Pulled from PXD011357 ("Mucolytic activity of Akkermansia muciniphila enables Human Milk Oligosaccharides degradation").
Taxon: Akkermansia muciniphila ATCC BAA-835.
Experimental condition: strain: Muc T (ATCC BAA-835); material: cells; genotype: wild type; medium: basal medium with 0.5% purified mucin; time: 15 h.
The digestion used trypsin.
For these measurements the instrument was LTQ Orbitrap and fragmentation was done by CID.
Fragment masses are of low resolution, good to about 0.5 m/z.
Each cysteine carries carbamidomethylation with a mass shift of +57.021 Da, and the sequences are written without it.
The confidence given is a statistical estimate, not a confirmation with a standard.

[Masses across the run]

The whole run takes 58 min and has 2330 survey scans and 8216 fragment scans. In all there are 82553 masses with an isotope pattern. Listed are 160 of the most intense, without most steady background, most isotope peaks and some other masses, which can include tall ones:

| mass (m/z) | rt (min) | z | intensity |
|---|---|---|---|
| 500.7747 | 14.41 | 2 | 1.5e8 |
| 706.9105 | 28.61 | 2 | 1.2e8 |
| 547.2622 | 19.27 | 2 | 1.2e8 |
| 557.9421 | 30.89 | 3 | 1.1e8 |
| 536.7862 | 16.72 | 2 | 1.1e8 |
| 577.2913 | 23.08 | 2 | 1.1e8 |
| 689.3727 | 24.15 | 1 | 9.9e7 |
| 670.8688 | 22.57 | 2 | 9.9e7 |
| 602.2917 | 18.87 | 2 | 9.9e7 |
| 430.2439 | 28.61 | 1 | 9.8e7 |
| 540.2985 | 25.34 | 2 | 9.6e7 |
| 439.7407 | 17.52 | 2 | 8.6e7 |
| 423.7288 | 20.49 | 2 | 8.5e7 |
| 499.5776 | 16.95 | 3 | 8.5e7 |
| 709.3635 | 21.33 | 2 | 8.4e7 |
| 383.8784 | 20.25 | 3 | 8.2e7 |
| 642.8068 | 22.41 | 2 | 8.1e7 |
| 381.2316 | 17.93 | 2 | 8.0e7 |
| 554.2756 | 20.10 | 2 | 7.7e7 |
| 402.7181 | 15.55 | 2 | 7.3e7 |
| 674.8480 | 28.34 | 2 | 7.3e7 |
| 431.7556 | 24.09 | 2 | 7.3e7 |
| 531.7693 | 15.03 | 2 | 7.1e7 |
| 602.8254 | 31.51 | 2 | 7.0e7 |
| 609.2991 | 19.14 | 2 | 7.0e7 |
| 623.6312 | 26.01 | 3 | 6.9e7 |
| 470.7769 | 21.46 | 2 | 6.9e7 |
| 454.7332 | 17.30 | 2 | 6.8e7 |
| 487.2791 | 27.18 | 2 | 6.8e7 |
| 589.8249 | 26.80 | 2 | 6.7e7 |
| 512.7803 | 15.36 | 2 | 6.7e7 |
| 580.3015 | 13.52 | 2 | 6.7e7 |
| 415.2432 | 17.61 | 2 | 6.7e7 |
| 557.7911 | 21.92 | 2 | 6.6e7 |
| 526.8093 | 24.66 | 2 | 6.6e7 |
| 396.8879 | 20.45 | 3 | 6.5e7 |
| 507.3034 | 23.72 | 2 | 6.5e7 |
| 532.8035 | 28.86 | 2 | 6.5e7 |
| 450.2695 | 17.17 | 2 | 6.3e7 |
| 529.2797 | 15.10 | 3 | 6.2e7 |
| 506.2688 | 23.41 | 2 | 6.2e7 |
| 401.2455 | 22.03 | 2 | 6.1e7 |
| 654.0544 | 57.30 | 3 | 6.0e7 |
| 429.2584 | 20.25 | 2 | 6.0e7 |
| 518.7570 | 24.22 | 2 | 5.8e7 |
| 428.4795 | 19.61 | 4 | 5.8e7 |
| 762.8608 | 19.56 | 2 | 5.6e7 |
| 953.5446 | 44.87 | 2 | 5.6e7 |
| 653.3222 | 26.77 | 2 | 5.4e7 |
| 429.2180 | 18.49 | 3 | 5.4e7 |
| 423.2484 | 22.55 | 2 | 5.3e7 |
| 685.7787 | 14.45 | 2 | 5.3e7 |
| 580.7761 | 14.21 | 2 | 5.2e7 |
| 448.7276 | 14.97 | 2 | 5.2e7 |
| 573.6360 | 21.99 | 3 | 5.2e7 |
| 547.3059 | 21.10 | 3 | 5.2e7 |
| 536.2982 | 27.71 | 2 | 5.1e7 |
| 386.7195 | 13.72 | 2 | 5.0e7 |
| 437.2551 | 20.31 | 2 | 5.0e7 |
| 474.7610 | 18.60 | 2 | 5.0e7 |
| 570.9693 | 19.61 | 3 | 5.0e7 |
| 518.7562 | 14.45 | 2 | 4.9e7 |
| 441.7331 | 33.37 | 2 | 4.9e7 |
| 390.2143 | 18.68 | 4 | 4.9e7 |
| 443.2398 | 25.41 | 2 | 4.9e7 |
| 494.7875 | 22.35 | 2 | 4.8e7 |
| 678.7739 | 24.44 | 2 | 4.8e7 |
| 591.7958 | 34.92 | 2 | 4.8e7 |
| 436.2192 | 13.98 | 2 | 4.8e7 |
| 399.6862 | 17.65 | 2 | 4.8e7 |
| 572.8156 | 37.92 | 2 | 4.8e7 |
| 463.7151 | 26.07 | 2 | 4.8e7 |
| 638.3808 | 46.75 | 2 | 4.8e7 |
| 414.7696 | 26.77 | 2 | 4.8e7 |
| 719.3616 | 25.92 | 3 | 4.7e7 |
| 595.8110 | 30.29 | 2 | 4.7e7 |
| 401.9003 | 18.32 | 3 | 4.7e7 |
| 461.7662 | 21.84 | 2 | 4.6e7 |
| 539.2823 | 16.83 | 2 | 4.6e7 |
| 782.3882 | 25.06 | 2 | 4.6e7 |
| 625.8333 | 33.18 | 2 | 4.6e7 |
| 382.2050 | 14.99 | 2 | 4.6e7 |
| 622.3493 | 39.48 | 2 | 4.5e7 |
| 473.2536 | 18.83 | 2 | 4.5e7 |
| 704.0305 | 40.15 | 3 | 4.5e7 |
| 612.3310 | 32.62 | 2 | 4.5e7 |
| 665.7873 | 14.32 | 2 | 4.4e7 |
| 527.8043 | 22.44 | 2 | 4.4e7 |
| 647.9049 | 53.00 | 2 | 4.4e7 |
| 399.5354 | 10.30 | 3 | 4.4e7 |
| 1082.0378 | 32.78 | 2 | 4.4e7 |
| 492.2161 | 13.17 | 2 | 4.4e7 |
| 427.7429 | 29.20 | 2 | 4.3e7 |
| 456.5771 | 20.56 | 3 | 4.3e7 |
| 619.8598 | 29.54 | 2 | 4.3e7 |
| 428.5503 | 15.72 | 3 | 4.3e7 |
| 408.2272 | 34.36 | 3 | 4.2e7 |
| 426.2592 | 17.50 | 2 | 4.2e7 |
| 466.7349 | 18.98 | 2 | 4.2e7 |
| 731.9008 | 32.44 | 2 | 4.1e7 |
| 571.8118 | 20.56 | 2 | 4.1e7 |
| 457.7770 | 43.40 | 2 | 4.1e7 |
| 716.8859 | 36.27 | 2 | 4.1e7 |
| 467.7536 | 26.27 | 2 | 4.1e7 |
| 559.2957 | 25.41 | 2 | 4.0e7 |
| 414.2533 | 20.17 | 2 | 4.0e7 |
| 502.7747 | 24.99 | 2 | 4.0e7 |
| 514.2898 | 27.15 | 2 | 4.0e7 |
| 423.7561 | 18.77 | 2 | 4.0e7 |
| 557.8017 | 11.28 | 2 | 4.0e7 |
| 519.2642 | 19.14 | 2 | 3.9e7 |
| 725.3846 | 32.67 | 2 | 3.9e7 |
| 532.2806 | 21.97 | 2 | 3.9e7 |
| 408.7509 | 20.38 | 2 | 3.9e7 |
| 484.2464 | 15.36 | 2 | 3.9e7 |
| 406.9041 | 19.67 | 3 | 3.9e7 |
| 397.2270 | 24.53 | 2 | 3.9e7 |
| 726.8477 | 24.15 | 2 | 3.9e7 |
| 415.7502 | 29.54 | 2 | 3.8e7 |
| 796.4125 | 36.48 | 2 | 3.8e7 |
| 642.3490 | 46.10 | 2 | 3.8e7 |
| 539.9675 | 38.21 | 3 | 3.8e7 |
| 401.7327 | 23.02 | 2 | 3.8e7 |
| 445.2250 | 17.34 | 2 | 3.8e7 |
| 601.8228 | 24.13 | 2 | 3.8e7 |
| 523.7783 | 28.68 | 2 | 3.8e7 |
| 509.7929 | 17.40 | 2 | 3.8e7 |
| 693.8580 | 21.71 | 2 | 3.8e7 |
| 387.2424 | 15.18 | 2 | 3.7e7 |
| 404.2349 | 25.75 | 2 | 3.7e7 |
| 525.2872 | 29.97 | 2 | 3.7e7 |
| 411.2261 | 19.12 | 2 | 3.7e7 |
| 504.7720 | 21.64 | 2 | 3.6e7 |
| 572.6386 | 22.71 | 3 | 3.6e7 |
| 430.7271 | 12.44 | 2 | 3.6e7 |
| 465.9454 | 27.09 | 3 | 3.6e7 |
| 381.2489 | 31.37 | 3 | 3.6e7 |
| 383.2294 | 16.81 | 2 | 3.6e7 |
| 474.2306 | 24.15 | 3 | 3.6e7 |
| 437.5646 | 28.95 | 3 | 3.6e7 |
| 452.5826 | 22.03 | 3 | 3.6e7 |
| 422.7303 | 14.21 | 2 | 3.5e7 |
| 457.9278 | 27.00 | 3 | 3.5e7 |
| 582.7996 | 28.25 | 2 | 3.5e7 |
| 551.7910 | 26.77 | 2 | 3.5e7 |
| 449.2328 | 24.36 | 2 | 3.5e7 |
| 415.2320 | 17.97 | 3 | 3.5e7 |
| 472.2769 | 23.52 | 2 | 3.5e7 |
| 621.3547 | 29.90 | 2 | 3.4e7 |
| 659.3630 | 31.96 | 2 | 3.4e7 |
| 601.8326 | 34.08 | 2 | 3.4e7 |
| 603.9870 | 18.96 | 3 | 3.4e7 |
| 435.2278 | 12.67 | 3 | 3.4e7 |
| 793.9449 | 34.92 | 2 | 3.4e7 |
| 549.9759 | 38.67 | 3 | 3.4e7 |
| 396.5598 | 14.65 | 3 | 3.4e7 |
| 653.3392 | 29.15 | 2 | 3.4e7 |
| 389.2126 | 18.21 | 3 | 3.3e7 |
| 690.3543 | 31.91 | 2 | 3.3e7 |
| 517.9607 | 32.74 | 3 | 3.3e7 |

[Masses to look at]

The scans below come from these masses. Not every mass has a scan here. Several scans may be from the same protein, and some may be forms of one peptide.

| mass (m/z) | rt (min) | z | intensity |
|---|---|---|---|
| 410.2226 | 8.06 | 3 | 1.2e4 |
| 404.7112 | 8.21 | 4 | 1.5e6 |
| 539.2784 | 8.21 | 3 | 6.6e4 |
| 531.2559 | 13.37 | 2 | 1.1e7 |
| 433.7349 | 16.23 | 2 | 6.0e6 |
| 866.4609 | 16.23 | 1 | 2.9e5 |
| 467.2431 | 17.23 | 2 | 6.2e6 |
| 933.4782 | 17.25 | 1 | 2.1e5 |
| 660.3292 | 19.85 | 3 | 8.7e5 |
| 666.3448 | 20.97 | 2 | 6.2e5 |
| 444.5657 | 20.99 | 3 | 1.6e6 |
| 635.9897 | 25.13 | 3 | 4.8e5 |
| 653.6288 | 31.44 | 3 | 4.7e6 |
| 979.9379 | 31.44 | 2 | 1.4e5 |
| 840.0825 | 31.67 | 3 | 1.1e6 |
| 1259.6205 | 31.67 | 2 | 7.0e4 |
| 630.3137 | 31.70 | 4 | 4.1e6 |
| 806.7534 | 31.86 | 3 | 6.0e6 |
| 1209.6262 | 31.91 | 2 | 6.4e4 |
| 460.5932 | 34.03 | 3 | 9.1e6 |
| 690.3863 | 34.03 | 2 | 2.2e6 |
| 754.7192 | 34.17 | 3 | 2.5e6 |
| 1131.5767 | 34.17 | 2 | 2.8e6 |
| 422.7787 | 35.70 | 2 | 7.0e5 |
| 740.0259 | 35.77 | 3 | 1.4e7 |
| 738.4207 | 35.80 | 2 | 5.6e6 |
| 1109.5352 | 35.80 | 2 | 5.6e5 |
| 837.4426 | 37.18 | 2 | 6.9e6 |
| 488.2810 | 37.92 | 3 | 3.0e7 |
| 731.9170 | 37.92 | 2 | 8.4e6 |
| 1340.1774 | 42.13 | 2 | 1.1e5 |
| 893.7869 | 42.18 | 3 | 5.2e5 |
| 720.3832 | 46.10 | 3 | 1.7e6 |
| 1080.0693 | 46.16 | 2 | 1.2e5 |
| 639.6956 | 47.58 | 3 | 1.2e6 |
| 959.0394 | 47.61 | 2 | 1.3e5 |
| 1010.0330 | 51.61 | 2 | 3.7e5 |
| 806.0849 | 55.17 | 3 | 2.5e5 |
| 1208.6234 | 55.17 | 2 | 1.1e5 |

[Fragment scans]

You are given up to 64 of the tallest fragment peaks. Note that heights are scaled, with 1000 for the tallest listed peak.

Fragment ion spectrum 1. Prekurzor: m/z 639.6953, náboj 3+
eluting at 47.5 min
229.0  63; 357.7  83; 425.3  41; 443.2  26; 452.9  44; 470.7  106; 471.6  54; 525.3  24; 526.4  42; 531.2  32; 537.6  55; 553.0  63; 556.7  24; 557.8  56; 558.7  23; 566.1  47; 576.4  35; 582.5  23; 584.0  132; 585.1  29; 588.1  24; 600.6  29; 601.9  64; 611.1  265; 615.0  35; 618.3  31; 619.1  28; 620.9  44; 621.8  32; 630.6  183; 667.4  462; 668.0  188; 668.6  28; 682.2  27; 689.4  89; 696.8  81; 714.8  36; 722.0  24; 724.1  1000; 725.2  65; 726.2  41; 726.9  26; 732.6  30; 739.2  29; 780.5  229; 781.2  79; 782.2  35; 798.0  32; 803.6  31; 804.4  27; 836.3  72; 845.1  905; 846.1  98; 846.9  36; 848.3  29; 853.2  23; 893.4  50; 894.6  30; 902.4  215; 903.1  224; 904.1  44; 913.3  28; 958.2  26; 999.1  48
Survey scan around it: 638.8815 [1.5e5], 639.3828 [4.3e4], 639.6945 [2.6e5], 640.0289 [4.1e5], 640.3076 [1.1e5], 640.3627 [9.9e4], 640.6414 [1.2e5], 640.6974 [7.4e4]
Matched peaks:
y5: 588.1
y6: 689.4
y10++: 611.1
y11++: 667.4
y12++: 724.1
y13++: 780.5
y14++: 845.1
y15++: 902.4
b2: 229.0
b10++: 615.0
y8-H2O++: 470.7
Ranking:
1) IDEIIIFDRLTAQELK (almost certain)
Source protein: Chaperone protein ClpB (clpB, B2UQD4)

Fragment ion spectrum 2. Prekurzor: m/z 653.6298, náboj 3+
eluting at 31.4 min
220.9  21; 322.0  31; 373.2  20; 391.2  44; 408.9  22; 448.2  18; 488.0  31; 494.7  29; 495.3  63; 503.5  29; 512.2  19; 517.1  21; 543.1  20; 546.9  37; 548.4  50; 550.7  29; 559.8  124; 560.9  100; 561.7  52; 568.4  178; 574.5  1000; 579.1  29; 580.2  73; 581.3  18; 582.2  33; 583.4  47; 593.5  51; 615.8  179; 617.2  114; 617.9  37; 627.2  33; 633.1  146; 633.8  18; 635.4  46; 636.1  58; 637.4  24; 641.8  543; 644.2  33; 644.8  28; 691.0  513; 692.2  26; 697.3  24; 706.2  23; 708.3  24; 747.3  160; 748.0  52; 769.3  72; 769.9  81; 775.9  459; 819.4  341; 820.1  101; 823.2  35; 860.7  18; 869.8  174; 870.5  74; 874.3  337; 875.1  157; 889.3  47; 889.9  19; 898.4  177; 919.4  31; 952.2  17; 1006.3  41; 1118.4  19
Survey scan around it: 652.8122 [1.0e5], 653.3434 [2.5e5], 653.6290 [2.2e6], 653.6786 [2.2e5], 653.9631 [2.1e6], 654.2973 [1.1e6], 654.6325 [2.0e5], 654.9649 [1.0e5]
Matched peaks:
y4: 548.4
y8++: 495.3
y9: 1118.4
y9++: 559.8
y10++: 617.2
y11++: 691.0
y12++: 747.3
y13++: 775.9
y14++: 819.4
y15++: 869.8
y16++: 898.4
b13++: 706.2
b4-H2O: 391.2
b7-H2O: 708.3
Ranking:
1) YGTSGLFDEGSCHPYLR (almost certain)
Source protein: Glutamine amidotransferase class-II (Amuc_0458, B2UNI4)

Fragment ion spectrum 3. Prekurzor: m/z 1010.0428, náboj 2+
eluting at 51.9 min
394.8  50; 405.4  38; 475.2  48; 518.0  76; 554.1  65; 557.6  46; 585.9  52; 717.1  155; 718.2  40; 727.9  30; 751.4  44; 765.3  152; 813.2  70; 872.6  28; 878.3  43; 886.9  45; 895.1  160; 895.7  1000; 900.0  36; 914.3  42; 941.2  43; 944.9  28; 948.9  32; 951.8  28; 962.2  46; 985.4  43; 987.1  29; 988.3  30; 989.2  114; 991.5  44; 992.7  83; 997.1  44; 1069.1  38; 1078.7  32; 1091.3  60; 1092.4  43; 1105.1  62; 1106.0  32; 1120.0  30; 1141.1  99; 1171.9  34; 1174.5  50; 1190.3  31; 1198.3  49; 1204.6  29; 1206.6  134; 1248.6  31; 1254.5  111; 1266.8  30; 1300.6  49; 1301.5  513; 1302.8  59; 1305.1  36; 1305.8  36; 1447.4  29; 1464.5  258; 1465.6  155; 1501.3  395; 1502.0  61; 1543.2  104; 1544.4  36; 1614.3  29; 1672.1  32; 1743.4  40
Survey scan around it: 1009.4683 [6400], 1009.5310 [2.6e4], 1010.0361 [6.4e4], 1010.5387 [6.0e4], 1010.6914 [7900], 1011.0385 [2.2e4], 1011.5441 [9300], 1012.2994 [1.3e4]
Matched peaks:
y6: 765.3
y7: 878.3
y10: 1206.6
y13++: 751.4
b4: 518.0
b7: 813.2
b8: 914.3
b11: 1254.5
y8-H2O: 988.3
y8-NH3: 989.2
b13-H2O: 1464.5
a9: 985.4
b13-H2O M+1: 1465.6
Ranking:
1) FQELPVVTVQLPMFNEK (about even)
Source protein: Glycosyl transferase family 2 (Amuc_1766, B2UMM8), if the peptide is right

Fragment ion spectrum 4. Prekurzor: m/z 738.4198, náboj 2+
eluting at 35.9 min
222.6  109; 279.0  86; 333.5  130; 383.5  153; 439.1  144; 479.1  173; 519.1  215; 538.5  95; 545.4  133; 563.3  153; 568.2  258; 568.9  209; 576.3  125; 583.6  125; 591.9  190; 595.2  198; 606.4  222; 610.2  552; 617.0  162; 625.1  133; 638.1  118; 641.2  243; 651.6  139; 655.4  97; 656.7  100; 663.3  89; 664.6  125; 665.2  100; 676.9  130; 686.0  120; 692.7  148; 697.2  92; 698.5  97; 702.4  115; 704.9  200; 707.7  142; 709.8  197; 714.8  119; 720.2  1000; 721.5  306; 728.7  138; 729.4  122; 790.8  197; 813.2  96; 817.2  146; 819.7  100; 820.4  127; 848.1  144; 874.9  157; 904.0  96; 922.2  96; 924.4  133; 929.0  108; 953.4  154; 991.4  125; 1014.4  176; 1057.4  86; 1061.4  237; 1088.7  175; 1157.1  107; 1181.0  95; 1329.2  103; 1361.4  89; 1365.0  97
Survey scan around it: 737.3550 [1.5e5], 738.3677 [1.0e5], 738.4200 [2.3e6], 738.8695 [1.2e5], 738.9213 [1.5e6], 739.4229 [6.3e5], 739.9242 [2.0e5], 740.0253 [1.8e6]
Matched peaks: none made
Ranking: no confident match

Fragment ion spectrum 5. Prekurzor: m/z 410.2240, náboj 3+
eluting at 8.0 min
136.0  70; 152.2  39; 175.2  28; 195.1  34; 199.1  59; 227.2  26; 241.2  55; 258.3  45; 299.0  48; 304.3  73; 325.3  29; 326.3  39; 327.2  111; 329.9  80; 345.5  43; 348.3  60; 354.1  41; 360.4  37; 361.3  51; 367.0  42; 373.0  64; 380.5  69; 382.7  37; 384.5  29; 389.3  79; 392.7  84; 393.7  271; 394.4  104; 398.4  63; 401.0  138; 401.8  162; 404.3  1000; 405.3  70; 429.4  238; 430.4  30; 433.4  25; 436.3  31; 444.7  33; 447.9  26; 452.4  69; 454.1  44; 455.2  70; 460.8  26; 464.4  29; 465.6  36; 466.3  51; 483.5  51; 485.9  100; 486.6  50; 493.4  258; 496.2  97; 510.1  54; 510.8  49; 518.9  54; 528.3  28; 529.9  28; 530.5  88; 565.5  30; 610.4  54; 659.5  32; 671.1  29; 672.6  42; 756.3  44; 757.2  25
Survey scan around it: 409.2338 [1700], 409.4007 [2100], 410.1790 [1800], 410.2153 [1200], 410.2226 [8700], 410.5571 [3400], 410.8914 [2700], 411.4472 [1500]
Matched peaks:
y1: 175.2
y5++: 329.9
y6++: 393.7
y7++: 429.4
y8++: 485.9
p-H2O+++: 404.3
Ranking:
1) EELAKPKEER (more likely than not)
Source protein: Glutamine amidotransferase class-II (Amuc_0458, B2UNI4), if the peptide is right

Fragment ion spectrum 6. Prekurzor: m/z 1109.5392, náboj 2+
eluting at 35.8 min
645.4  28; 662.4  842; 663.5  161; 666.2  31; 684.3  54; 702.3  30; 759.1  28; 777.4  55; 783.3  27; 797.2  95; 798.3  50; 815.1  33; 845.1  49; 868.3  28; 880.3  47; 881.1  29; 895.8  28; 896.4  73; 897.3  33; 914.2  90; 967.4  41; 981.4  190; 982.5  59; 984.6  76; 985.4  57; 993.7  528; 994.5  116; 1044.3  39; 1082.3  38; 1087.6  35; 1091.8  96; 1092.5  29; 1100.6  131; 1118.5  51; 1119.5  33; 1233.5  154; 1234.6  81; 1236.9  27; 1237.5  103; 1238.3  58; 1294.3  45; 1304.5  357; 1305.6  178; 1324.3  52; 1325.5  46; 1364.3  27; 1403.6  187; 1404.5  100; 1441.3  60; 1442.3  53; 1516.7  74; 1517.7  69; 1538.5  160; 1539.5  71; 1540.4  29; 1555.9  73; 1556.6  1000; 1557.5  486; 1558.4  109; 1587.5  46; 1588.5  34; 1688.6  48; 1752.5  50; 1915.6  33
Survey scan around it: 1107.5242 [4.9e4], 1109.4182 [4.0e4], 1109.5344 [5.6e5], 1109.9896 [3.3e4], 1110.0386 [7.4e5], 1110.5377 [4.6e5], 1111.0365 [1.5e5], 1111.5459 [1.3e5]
Matched peaks:
y6: 662.4
y7: 777.4
y9: 981.4
y10: 1118.5
y11: 1233.5
y12: 1304.5
y13: 1403.6
y14: 1516.7
y16++: 845.1
y17++: 880.3
y19++: 993.7
b10: 985.4
b12: 1237.5
b15: 1556.6
b7-H2O: 684.3
b8-H2O: 797.2
b9-H2O: 896.4
b10-H2O: 967.4
b15-H2O: 1538.5
y6 M+1: 663.5
y9 M+1: 982.5
y10 M+1: 1119.5
y11 M+1: 1234.6
b12 M+1: 1238.3
y12 M+1: 1305.6
y13 M+1: 1404.5
y14 M+1: 1517.7
b15-H2O M+1: 1539.5
b15 M+1: 1557.5
Ranking:
1) MTPEATALVADHGFDPVYGAR (almost certain)
Source protein: Chaperone protein ClpB (clpB, B2UQD4)

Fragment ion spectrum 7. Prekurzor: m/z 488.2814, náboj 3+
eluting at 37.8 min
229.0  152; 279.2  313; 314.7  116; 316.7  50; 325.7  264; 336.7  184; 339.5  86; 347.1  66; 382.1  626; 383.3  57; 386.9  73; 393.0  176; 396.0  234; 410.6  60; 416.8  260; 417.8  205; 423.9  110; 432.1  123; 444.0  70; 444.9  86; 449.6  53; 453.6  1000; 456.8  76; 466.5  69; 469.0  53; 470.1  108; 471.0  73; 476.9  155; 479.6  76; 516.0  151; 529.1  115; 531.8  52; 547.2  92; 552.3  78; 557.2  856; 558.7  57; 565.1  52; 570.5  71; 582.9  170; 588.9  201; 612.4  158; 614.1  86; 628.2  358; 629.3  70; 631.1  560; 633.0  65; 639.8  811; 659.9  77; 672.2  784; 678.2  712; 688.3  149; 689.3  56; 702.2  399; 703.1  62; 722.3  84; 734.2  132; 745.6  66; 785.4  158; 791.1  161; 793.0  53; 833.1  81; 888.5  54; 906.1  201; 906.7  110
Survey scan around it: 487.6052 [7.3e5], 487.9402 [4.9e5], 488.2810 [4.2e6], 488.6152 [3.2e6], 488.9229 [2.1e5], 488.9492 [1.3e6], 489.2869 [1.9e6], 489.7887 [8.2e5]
Matched peaks:
y3: 347.1
y5: 557.2
y5++: 279.2
y6: 672.2
y6++: 336.7
y7: 785.4
y7++: 393.0
y8++: 449.6
y11++: 639.8
b5: 565.1
b6: 678.2
b6++: 339.5
b7++: 396.0
b8++: 453.6
b10++: 558.7
b4-H2O: 432.1
b5-H2O: 547.2
Ranking:
1) AIQHDLLDPLSLK (almost certain)
Source protein: Chaperone protein ClpB (clpB, B2UQD4)

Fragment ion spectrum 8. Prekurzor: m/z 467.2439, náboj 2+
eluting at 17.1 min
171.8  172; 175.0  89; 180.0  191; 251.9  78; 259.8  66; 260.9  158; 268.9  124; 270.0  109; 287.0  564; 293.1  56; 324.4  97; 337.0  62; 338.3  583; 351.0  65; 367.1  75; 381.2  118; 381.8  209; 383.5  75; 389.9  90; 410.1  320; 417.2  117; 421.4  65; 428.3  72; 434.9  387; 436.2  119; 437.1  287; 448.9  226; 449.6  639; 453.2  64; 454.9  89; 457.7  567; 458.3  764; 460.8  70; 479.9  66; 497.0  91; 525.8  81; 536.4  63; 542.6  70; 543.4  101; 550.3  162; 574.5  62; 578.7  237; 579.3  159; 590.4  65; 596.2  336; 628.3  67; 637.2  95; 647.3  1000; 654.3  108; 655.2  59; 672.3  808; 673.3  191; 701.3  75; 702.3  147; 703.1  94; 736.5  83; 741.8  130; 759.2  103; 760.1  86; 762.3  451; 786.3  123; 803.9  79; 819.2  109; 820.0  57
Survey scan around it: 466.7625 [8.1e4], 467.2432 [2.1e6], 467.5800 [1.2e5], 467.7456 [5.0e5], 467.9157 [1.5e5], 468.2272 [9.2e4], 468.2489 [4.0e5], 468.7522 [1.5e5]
Matched peaks:
y1: 175.0
y3: 437.1
y4: 550.3
y5: 647.3
y6: 762.3
y6++: 381.8
b2: 171.8
b3: 287.0
b6: 596.2
b7: 759.2
b3-H2O: 268.9
b4-NH3: 367.1
p-H2O++: 458.3
Ranking:
1) GNDPIVYR (almost certain)
Source protein: Glutamine amidotransferase class-II (Amuc_0458, B2UNI4)

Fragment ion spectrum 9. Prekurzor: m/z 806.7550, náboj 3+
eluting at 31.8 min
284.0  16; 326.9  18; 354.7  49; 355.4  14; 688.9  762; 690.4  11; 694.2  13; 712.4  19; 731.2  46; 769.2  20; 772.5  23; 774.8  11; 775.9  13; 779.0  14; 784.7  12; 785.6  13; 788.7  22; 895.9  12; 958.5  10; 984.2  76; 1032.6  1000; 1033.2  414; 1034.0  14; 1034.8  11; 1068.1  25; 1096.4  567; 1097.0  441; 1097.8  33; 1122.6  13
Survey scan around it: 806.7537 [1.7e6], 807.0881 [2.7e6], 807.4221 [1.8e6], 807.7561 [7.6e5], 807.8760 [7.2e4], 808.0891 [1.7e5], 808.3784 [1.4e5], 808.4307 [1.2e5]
Matched peaks:
y18++: 984.2
y19++: 1032.6
y19+++: 688.9
y20++: 1068.1
y21++: 1096.4
b8: 769.2
Ranking:
1) LIGAPPGYVGYEEGGQLSEAVRR (highly likely)
Source protein: Chaperone protein ClpB (clpB, B2UQD4)

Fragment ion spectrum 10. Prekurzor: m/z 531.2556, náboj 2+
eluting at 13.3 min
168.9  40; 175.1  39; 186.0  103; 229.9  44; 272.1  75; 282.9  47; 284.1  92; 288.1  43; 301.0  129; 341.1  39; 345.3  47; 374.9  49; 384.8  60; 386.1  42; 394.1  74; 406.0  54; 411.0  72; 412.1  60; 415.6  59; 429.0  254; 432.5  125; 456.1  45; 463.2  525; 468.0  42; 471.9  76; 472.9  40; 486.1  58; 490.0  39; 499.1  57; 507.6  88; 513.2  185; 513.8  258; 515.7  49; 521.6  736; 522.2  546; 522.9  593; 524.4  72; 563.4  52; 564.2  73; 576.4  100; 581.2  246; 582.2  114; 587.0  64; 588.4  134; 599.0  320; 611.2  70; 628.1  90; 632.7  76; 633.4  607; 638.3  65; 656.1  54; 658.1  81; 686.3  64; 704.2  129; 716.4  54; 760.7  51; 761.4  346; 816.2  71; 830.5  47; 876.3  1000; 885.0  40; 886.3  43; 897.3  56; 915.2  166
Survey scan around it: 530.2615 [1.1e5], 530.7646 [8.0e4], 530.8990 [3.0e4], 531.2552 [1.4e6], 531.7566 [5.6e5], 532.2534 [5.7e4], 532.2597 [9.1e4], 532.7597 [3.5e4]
Matched peaks:
y3: 406.0
y4: 463.2
y5: 576.4
y6: 633.4
y7: 704.2
y8: 761.4
y9: 876.3
b2: 186.0
b3: 301.0
b5: 429.0
b6: 486.1
b7: 599.0
b8: 656.1
b9: 816.2
b10: 915.2
b2-NH3: 168.9
b3-H2O: 282.9
b3-NH3: 284.1
b4-NH3: 341.1
b5-H2O: 411.0
b6-H2O: 468.0
b7-H2O: 581.2
b8-H2O: 638.3
b10-H2O: 897.3
p-H2O++: 522.2
Ranking:
1) GQDGAGIGCVK (almost certain)
Source protein: Glutamine amidotransferase class-II (Amuc_0458, B2UNI4)

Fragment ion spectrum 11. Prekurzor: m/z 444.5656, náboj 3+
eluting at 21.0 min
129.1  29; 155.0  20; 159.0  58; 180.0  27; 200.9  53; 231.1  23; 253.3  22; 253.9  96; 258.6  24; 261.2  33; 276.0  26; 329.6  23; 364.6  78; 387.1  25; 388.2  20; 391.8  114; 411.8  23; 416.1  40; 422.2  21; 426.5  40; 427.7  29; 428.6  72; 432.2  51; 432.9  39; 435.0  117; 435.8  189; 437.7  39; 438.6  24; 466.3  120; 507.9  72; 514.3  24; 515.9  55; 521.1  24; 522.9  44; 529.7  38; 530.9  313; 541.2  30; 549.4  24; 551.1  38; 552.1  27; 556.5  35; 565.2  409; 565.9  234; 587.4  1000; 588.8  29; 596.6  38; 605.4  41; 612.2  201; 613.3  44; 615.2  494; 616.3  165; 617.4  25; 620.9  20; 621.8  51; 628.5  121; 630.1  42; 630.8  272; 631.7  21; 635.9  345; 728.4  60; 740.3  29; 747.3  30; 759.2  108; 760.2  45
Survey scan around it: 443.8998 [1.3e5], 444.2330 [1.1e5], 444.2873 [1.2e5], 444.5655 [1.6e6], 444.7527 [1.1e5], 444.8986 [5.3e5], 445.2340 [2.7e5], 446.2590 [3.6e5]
Matched peaks:
y3: 432.2
y6: 747.3
y8++: 466.3
y9++: 530.9
y10++: 587.4
y11++: 630.8
b2: 159.0
Ranking:
1) ASLEAIAEDREK (almost certain)
Source protein: 3'-5' exonuclease (Amuc_0573, B2UPD3)

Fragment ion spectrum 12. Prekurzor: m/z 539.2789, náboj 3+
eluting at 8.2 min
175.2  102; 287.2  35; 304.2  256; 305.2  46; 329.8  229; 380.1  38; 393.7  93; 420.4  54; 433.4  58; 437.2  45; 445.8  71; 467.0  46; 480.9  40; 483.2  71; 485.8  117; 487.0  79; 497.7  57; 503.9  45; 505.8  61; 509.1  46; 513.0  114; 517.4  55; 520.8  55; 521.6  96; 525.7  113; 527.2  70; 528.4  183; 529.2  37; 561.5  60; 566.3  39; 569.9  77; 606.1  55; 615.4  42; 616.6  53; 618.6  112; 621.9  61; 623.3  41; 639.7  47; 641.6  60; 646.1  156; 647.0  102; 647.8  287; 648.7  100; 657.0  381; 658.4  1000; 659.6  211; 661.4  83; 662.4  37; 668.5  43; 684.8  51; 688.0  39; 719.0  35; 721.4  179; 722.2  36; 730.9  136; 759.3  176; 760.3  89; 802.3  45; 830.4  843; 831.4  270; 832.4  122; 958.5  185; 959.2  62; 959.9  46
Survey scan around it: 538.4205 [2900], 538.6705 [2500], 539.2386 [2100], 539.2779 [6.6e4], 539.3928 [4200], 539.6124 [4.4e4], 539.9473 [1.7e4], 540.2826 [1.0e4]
Matched peaks:
y1: 175.2
y2: 304.2
y5: 658.4
y5++: 329.8
y6++: 393.7
y8++: 485.8
b6: 759.3
b6++: 380.1
b7: 830.4
b8: 958.5
b9++: 528.4
b11++: 657.0
b12++: 721.4
b6 M+1: 760.3
b7 M+1: 831.4
Ranking:
1) ACREELAKPKEER (almost certain)
Source protein: Glutamine amidotransferase class-II (Amuc_0458, B2UNI4)

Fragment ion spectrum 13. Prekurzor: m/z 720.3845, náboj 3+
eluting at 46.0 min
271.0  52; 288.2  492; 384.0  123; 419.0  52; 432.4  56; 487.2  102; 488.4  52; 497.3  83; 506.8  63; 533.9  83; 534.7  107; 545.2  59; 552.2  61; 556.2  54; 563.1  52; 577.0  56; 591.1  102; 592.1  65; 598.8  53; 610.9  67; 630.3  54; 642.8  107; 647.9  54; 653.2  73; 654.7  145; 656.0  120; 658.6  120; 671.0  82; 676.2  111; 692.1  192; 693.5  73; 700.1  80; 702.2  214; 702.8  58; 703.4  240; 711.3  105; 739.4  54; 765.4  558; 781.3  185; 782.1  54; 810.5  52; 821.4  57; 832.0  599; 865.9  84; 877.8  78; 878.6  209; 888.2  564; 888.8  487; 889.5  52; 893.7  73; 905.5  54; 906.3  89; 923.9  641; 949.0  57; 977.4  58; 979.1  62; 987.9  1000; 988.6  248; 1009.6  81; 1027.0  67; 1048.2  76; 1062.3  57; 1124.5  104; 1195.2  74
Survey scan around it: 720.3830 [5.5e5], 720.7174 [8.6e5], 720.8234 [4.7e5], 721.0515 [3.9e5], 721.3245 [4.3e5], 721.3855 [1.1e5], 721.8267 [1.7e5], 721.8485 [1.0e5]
Matched peaks:
y8: 1009.6
y9: 1124.5
y13++: 781.3
y14++: 832.0
y15++: 888.2
y16++: 923.9
y18++: 987.9
b5: 384.0
b6: 497.3
b14++: 676.2
Ranking:
1) ALGAALTPQIVDSLEDRFDK (highly likely)
Source protein: Glutamine amidotransferase class-II (Amuc_0458, B2UNI4)

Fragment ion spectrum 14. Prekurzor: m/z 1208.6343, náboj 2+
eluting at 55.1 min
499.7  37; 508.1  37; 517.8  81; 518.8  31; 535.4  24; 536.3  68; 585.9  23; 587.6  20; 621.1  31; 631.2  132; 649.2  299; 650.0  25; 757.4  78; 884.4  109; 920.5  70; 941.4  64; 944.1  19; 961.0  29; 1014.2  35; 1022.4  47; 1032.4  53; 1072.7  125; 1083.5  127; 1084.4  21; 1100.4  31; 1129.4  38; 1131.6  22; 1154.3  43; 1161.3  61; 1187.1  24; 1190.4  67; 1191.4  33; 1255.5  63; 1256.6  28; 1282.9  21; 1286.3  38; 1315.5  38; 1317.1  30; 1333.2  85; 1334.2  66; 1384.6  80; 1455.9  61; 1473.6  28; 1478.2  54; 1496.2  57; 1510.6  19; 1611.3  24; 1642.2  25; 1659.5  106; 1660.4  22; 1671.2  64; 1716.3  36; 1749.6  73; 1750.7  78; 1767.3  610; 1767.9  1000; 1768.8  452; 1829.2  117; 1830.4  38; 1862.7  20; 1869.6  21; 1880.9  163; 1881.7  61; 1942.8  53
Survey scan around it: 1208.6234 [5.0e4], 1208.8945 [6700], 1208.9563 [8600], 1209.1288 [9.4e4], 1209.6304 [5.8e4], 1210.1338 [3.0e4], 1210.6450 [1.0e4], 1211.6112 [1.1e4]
Matched peaks:
y7: 757.4
y8: 920.5
y9: 1083.5
y11: 1255.5
y12: 1384.6
y16: 1767.9
y16++: 884.4
y17: 1880.9
y18++: 1022.4
y19++: 1072.7
b5: 536.3
b6: 649.2
b10: 1032.4
b11: 1161.3
b13: 1333.2
b15: 1659.5
b18: 1942.8
b6-H2O: 631.2
b13-H2O: 1315.5
a5: 508.1
b6 M+1: 650.0
y9 M+1: 1084.4
y11 M+1: 1256.6
b13 M+1: 1334.2
b15 M+1: 1660.4
y16 M+1: 1768.8
y17 M+1: 1881.7
Ranking:
1) SAITYIPNTAETAYYGLLEGLR (highly likely)
Source protein: Glutamine amidotransferase class-II (Amuc_0458, B2UNI4)

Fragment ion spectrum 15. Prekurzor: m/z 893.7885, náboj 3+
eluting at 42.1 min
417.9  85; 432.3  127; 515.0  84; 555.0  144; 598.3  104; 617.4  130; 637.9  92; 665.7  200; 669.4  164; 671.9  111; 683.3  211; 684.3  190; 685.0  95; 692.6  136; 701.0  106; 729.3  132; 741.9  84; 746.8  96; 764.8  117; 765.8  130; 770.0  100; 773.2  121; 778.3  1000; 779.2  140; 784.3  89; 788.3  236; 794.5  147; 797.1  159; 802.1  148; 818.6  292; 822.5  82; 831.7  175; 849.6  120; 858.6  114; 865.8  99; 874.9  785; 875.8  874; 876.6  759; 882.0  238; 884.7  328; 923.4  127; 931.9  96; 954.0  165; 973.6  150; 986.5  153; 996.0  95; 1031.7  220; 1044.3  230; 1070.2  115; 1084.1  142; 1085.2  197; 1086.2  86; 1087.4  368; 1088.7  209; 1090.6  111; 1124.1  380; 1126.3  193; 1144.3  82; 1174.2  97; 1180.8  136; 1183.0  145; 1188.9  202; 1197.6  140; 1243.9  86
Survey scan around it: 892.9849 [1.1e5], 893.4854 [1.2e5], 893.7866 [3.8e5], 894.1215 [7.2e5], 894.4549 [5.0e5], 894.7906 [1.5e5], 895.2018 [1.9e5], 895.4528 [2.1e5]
Matched peaks:
y3: 432.3
y5: 617.4
y14++: 797.1
y17++: 954.0
y19++: 1070.2
b10: 1087.4
b15++: 818.6
b16++: 874.9
Ranking:
1) NTVIIMTSNIGSQYILNEANAEQR (highly likely)
Source protein: Chaperone protein ClpB (clpB, B2UQD4)

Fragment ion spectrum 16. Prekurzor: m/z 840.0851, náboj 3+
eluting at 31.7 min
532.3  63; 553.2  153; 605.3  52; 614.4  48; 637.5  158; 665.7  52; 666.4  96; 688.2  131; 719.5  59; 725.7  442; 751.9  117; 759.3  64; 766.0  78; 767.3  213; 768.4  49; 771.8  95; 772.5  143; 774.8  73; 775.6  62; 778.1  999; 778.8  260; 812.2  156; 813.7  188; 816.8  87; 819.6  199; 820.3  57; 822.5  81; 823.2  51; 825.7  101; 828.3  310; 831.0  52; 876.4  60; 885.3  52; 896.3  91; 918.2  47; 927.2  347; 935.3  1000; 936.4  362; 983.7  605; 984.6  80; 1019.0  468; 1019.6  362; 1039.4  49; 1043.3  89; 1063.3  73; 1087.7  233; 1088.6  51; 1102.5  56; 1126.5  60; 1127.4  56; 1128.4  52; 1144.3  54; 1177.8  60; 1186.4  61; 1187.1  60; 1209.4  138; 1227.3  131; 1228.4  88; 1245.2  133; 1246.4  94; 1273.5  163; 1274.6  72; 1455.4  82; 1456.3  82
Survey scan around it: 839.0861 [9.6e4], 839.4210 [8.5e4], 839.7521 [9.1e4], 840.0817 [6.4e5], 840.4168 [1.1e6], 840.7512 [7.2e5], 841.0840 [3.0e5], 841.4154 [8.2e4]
Matched peaks:
y8: 935.3
y9: 1063.3
y9++: 532.3
y11: 1273.5
y11++: 637.5
y12++: 688.2
y14++: 812.2
y16++: 927.2
y17++: 983.7
y18++: 1019.0
y19++: 1087.7
y19+++: 725.7
y21+++: 778.1
b6: 553.2
b7: 666.4
b9: 896.3
b10: 1043.3
b11: 1144.3
b14: 1455.4
b22++: 1186.4
y7-H2O: 820.3
b11-H2O: 1126.5
y6 or b8: 767.3
y8 M+1: 936.4
y11 M+1: 1274.6
b14 M+1: 1456.3
Ranking:
1) ADGTHAITEFTTPLKPAPCSFEK (almost certain)
Source protein: Glutamine amidotransferase class-II (Amuc_0458, B2UNI4)

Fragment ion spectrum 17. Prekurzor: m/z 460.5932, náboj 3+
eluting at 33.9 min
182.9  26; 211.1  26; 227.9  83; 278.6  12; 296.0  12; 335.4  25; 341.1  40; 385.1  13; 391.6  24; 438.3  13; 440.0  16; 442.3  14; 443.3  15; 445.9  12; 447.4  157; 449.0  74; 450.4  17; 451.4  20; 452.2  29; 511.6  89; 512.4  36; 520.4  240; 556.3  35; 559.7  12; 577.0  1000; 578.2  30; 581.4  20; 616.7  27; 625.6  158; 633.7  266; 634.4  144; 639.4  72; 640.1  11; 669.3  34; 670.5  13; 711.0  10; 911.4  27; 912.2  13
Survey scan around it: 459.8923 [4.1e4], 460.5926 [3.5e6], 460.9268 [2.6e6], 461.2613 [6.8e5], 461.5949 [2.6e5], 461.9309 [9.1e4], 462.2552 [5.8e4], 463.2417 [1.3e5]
Matched peaks:
y5: 556.3
y6: 669.3
y6++: 335.4
y7++: 391.6
y8: 911.4
y9++: 520.4
y10++: 577.0
y11++: 633.7
b2: 227.9
b3: 341.1
y8-H2O++: 447.4
y11-NH3++: 625.6
b2-NH3: 211.1
b4-NH3: 452.2
y9-H2O++ or y9-NH3++: 511.6
y6 M+1: 670.5
y8 M+1: 912.2
Ranking:
1) LNIQEIIHNSAK (almost certain)
Source protein: Glutamine amidotransferase class-II (Amuc_0458, B2UNI4)

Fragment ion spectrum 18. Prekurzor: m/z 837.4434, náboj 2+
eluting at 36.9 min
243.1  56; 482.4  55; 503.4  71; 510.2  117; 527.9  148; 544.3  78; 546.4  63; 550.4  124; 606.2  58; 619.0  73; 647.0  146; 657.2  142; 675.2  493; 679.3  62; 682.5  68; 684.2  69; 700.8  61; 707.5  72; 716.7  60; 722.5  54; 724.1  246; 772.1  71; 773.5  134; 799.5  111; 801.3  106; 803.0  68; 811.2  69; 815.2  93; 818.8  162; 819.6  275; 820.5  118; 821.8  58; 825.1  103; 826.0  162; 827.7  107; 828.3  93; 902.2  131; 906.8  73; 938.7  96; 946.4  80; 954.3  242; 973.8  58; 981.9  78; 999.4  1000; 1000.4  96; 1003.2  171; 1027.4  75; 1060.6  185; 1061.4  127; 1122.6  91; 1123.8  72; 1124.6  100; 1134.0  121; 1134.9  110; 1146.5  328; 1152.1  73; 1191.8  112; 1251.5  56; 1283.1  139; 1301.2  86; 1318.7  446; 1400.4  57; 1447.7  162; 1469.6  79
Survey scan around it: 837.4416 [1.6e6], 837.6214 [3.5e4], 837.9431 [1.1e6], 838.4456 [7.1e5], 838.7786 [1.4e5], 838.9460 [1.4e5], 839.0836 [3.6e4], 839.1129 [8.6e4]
Matched peaks:
y7: 773.5
y8: 902.2
y9: 999.4
y10: 1146.5
y12: 1318.7
y13: 1447.7
b6: 675.2
b5-H2O: 510.2
b6-H2O: 657.2
p-H2O++: 828.3
y9 M+1: 1000.4
Ranking:
1) LLEGDFPEGTEIVVR (almost certain)
Source protein: Chaperone protein ClpB (clpB, B2UQD4)

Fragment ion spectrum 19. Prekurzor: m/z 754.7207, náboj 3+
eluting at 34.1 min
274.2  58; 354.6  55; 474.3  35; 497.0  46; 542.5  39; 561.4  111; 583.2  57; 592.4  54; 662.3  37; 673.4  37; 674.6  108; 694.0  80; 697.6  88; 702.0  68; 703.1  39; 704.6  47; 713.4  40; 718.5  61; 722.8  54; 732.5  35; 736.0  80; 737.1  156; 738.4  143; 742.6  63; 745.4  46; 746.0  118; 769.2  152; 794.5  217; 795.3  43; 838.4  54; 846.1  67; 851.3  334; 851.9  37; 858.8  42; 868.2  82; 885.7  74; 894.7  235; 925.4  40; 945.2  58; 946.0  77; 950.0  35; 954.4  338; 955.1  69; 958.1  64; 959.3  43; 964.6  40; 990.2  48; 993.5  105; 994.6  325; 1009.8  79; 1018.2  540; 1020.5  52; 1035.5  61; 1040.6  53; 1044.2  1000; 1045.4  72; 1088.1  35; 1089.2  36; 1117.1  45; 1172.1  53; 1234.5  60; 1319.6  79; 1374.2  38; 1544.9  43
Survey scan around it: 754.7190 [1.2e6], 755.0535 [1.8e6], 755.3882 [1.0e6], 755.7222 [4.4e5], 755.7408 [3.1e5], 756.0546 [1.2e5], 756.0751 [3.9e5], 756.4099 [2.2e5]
Compared with scan 9, the neutral mass is about 156.10 Da lighter. Shared peaks include that scan's b8. Shifted by that mass, divided by the ion's charge: that scan's y19++ to 954.4 (y18++ here), y21++ to 1018.2 (y20++ here).
Matched peaks:
y2: 274.2
y4: 474.3
y5: 561.4
y13++: 697.6
y18++: 954.4
y20++: 1018.2
b8: 769.2
b9: 868.2
b10: 925.4
b16++: 794.5
b17++: 851.3
b18++: 894.7
b20++: 994.6
b21++: 1044.2
y14-H2O++: 738.4
b21-H2O++: 1035.5
Ranking:
1) LIGAPPGYVGYEEGGQLSEAVR (almost certain)
Source protein: Chaperone protein ClpB (clpB, B2UQD4)

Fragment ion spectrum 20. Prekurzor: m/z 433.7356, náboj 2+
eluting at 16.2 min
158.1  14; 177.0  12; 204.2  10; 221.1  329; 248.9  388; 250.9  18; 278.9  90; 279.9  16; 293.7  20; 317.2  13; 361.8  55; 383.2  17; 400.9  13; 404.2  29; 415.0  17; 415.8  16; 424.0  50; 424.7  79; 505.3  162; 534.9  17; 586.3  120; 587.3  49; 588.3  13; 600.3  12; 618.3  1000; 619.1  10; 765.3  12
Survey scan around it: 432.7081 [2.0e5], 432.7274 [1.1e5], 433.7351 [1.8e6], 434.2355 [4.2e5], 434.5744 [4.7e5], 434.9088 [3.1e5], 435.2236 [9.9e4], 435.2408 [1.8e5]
Matched peaks:
y3: 404.2
y4: 505.3
y5: 618.3
b2: 248.9
a2: 221.1
p-H2O++: 424.7
y5 M+1: 619.1
Ranking:
1) TFITQEK (almost certain)
Source protein: Glutamine amidotransferase class-II (Amuc_0458, B2UNI4)

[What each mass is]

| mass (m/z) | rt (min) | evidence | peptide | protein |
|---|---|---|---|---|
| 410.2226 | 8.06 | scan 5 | EELAKPKEER (uncertain) | Glutamine amidotransferase class-II (B2UNI4), if the peptide is right |
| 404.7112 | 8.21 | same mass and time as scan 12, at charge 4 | ACREELAKPKEER | Glutamine amidotransferase class-II (B2UNI4) |
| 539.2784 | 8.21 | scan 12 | ACREELAKPKEER | Glutamine amidotransferase class-II (B2UNI4) |
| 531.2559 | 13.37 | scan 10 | GQDGAGIGCVK | Glutamine amidotransferase class-II (B2UNI4) |
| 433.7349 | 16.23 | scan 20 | TFITQEK | Glutamine amidotransferase class-II (B2UNI4) |
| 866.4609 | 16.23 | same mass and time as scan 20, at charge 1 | TFITQEK | Glutamine amidotransferase class-II (B2UNI4) |
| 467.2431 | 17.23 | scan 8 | GNDPIVYR | Glutamine amidotransferase class-II (B2UNI4) |
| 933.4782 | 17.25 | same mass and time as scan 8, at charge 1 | GNDPIVYR | Glutamine amidotransferase class-II (B2UNI4) |
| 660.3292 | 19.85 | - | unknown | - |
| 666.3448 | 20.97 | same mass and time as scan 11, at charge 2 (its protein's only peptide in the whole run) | ASLEAIAEDREK | 3'-5' exonuclease (B2UPD3) (rests on one peptide) |
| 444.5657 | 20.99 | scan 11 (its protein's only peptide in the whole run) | ASLEAIAEDREK | 3'-5' exonuclease (B2UPD3) (rests on one peptide) |
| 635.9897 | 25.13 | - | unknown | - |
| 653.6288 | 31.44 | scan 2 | YGTSGLFDEGSCHPYLR | Glutamine amidotransferase class-II (B2UNI4) |
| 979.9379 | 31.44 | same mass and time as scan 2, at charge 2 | YGTSGLFDEGSCHPYLR | Glutamine amidotransferase class-II (B2UNI4) |
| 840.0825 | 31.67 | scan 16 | ADGTHAITEFTTPLKPAPCSFEK | Glutamine amidotransferase class-II (B2UNI4) |
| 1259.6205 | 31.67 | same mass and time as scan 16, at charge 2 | ADGTHAITEFTTPLKPAPCSFEK | Glutamine amidotransferase class-II (B2UNI4) |
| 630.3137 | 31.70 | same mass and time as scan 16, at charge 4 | ADGTHAITEFTTPLKPAPCSFEK | Glutamine amidotransferase class-II (B2UNI4) |
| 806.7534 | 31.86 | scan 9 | LIGAPPGYVGYEEGGQLSEAVRR | clpB |
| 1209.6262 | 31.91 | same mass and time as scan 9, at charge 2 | LIGAPPGYVGYEEGGQLSEAVRR | clpB |
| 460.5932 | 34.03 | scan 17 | LNIQEIIHNSAK | Glutamine amidotransferase class-II (B2UNI4) |
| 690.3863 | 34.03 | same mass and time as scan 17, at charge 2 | LNIQEIIHNSAK | Glutamine amidotransferase class-II (B2UNI4) |
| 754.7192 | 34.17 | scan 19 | LIGAPPGYVGYEEGGQLSEAVR | clpB |
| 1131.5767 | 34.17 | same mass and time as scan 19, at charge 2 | LIGAPPGYVGYEEGGQLSEAVR | clpB |
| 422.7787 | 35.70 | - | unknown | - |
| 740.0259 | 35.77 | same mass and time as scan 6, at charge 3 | MTPEATALVADHGFDPVYGAR | clpB |
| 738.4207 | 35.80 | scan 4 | unknown | - |
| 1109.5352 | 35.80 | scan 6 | MTPEATALVADHGFDPVYGAR | clpB |
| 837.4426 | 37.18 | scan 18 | LLEGDFPEGTEIVVR | clpB |
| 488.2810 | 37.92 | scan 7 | AIQHDLLDPLSLK | clpB |
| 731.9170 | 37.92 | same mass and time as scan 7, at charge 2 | AIQHDLLDPLSLK | clpB |
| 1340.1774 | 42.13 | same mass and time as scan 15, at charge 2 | NTVIIMTSNIGSQYILNEANAEQR | clpB |
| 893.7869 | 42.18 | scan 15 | NTVIIMTSNIGSQYILNEANAEQR | clpB |
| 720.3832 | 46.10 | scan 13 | ALGAALTPQIVDSLEDRFDK | Glutamine amidotransferase class-II (B2UNI4) |
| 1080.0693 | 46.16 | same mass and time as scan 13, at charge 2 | ALGAALTPQIVDSLEDRFDK | Glutamine amidotransferase class-II (B2UNI4) |
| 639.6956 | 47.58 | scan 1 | IDEIIIFDRLTAQELK | clpB |
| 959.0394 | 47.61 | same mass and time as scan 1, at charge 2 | IDEIIIFDRLTAQELK | clpB |
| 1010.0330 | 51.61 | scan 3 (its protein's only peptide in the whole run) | FQELPVVTVQLPMFNEK (uncertain) | Glycosyl transferase family 2 (B2UMM8), if the peptide is right (rests on one peptide) |
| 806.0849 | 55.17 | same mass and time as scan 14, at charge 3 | SAITYIPNTAETAYYGLLEGLR | Glutamine amidotransferase class-II (B2UNI4) |
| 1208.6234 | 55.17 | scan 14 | SAITYIPNTAETAYYGLLEGLR | Glutamine amidotransferase class-II (B2UNI4) |

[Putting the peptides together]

- Scans 1, 6, 7, 9, 15, 18 and 19: 7 peptides of Chaperone protein ClpB (clpB, B2UQD4). These scans cover residues 649-671, 714-737, 757-772, 795-815 and 820-847 of its 860 residues.
- Scans 2, 8, 10, 12, 13, 14, 16, 17 and 20: 9 peptides of Glutamine amidotransferase class-II (Amuc_0458, B2UNI4). These scans cover residues 48-58, 124-140, 220-231, 302-324, 330-337, 341-382, 430-436 and 538-550 of its 639 residues. Scan 5 may belong here too.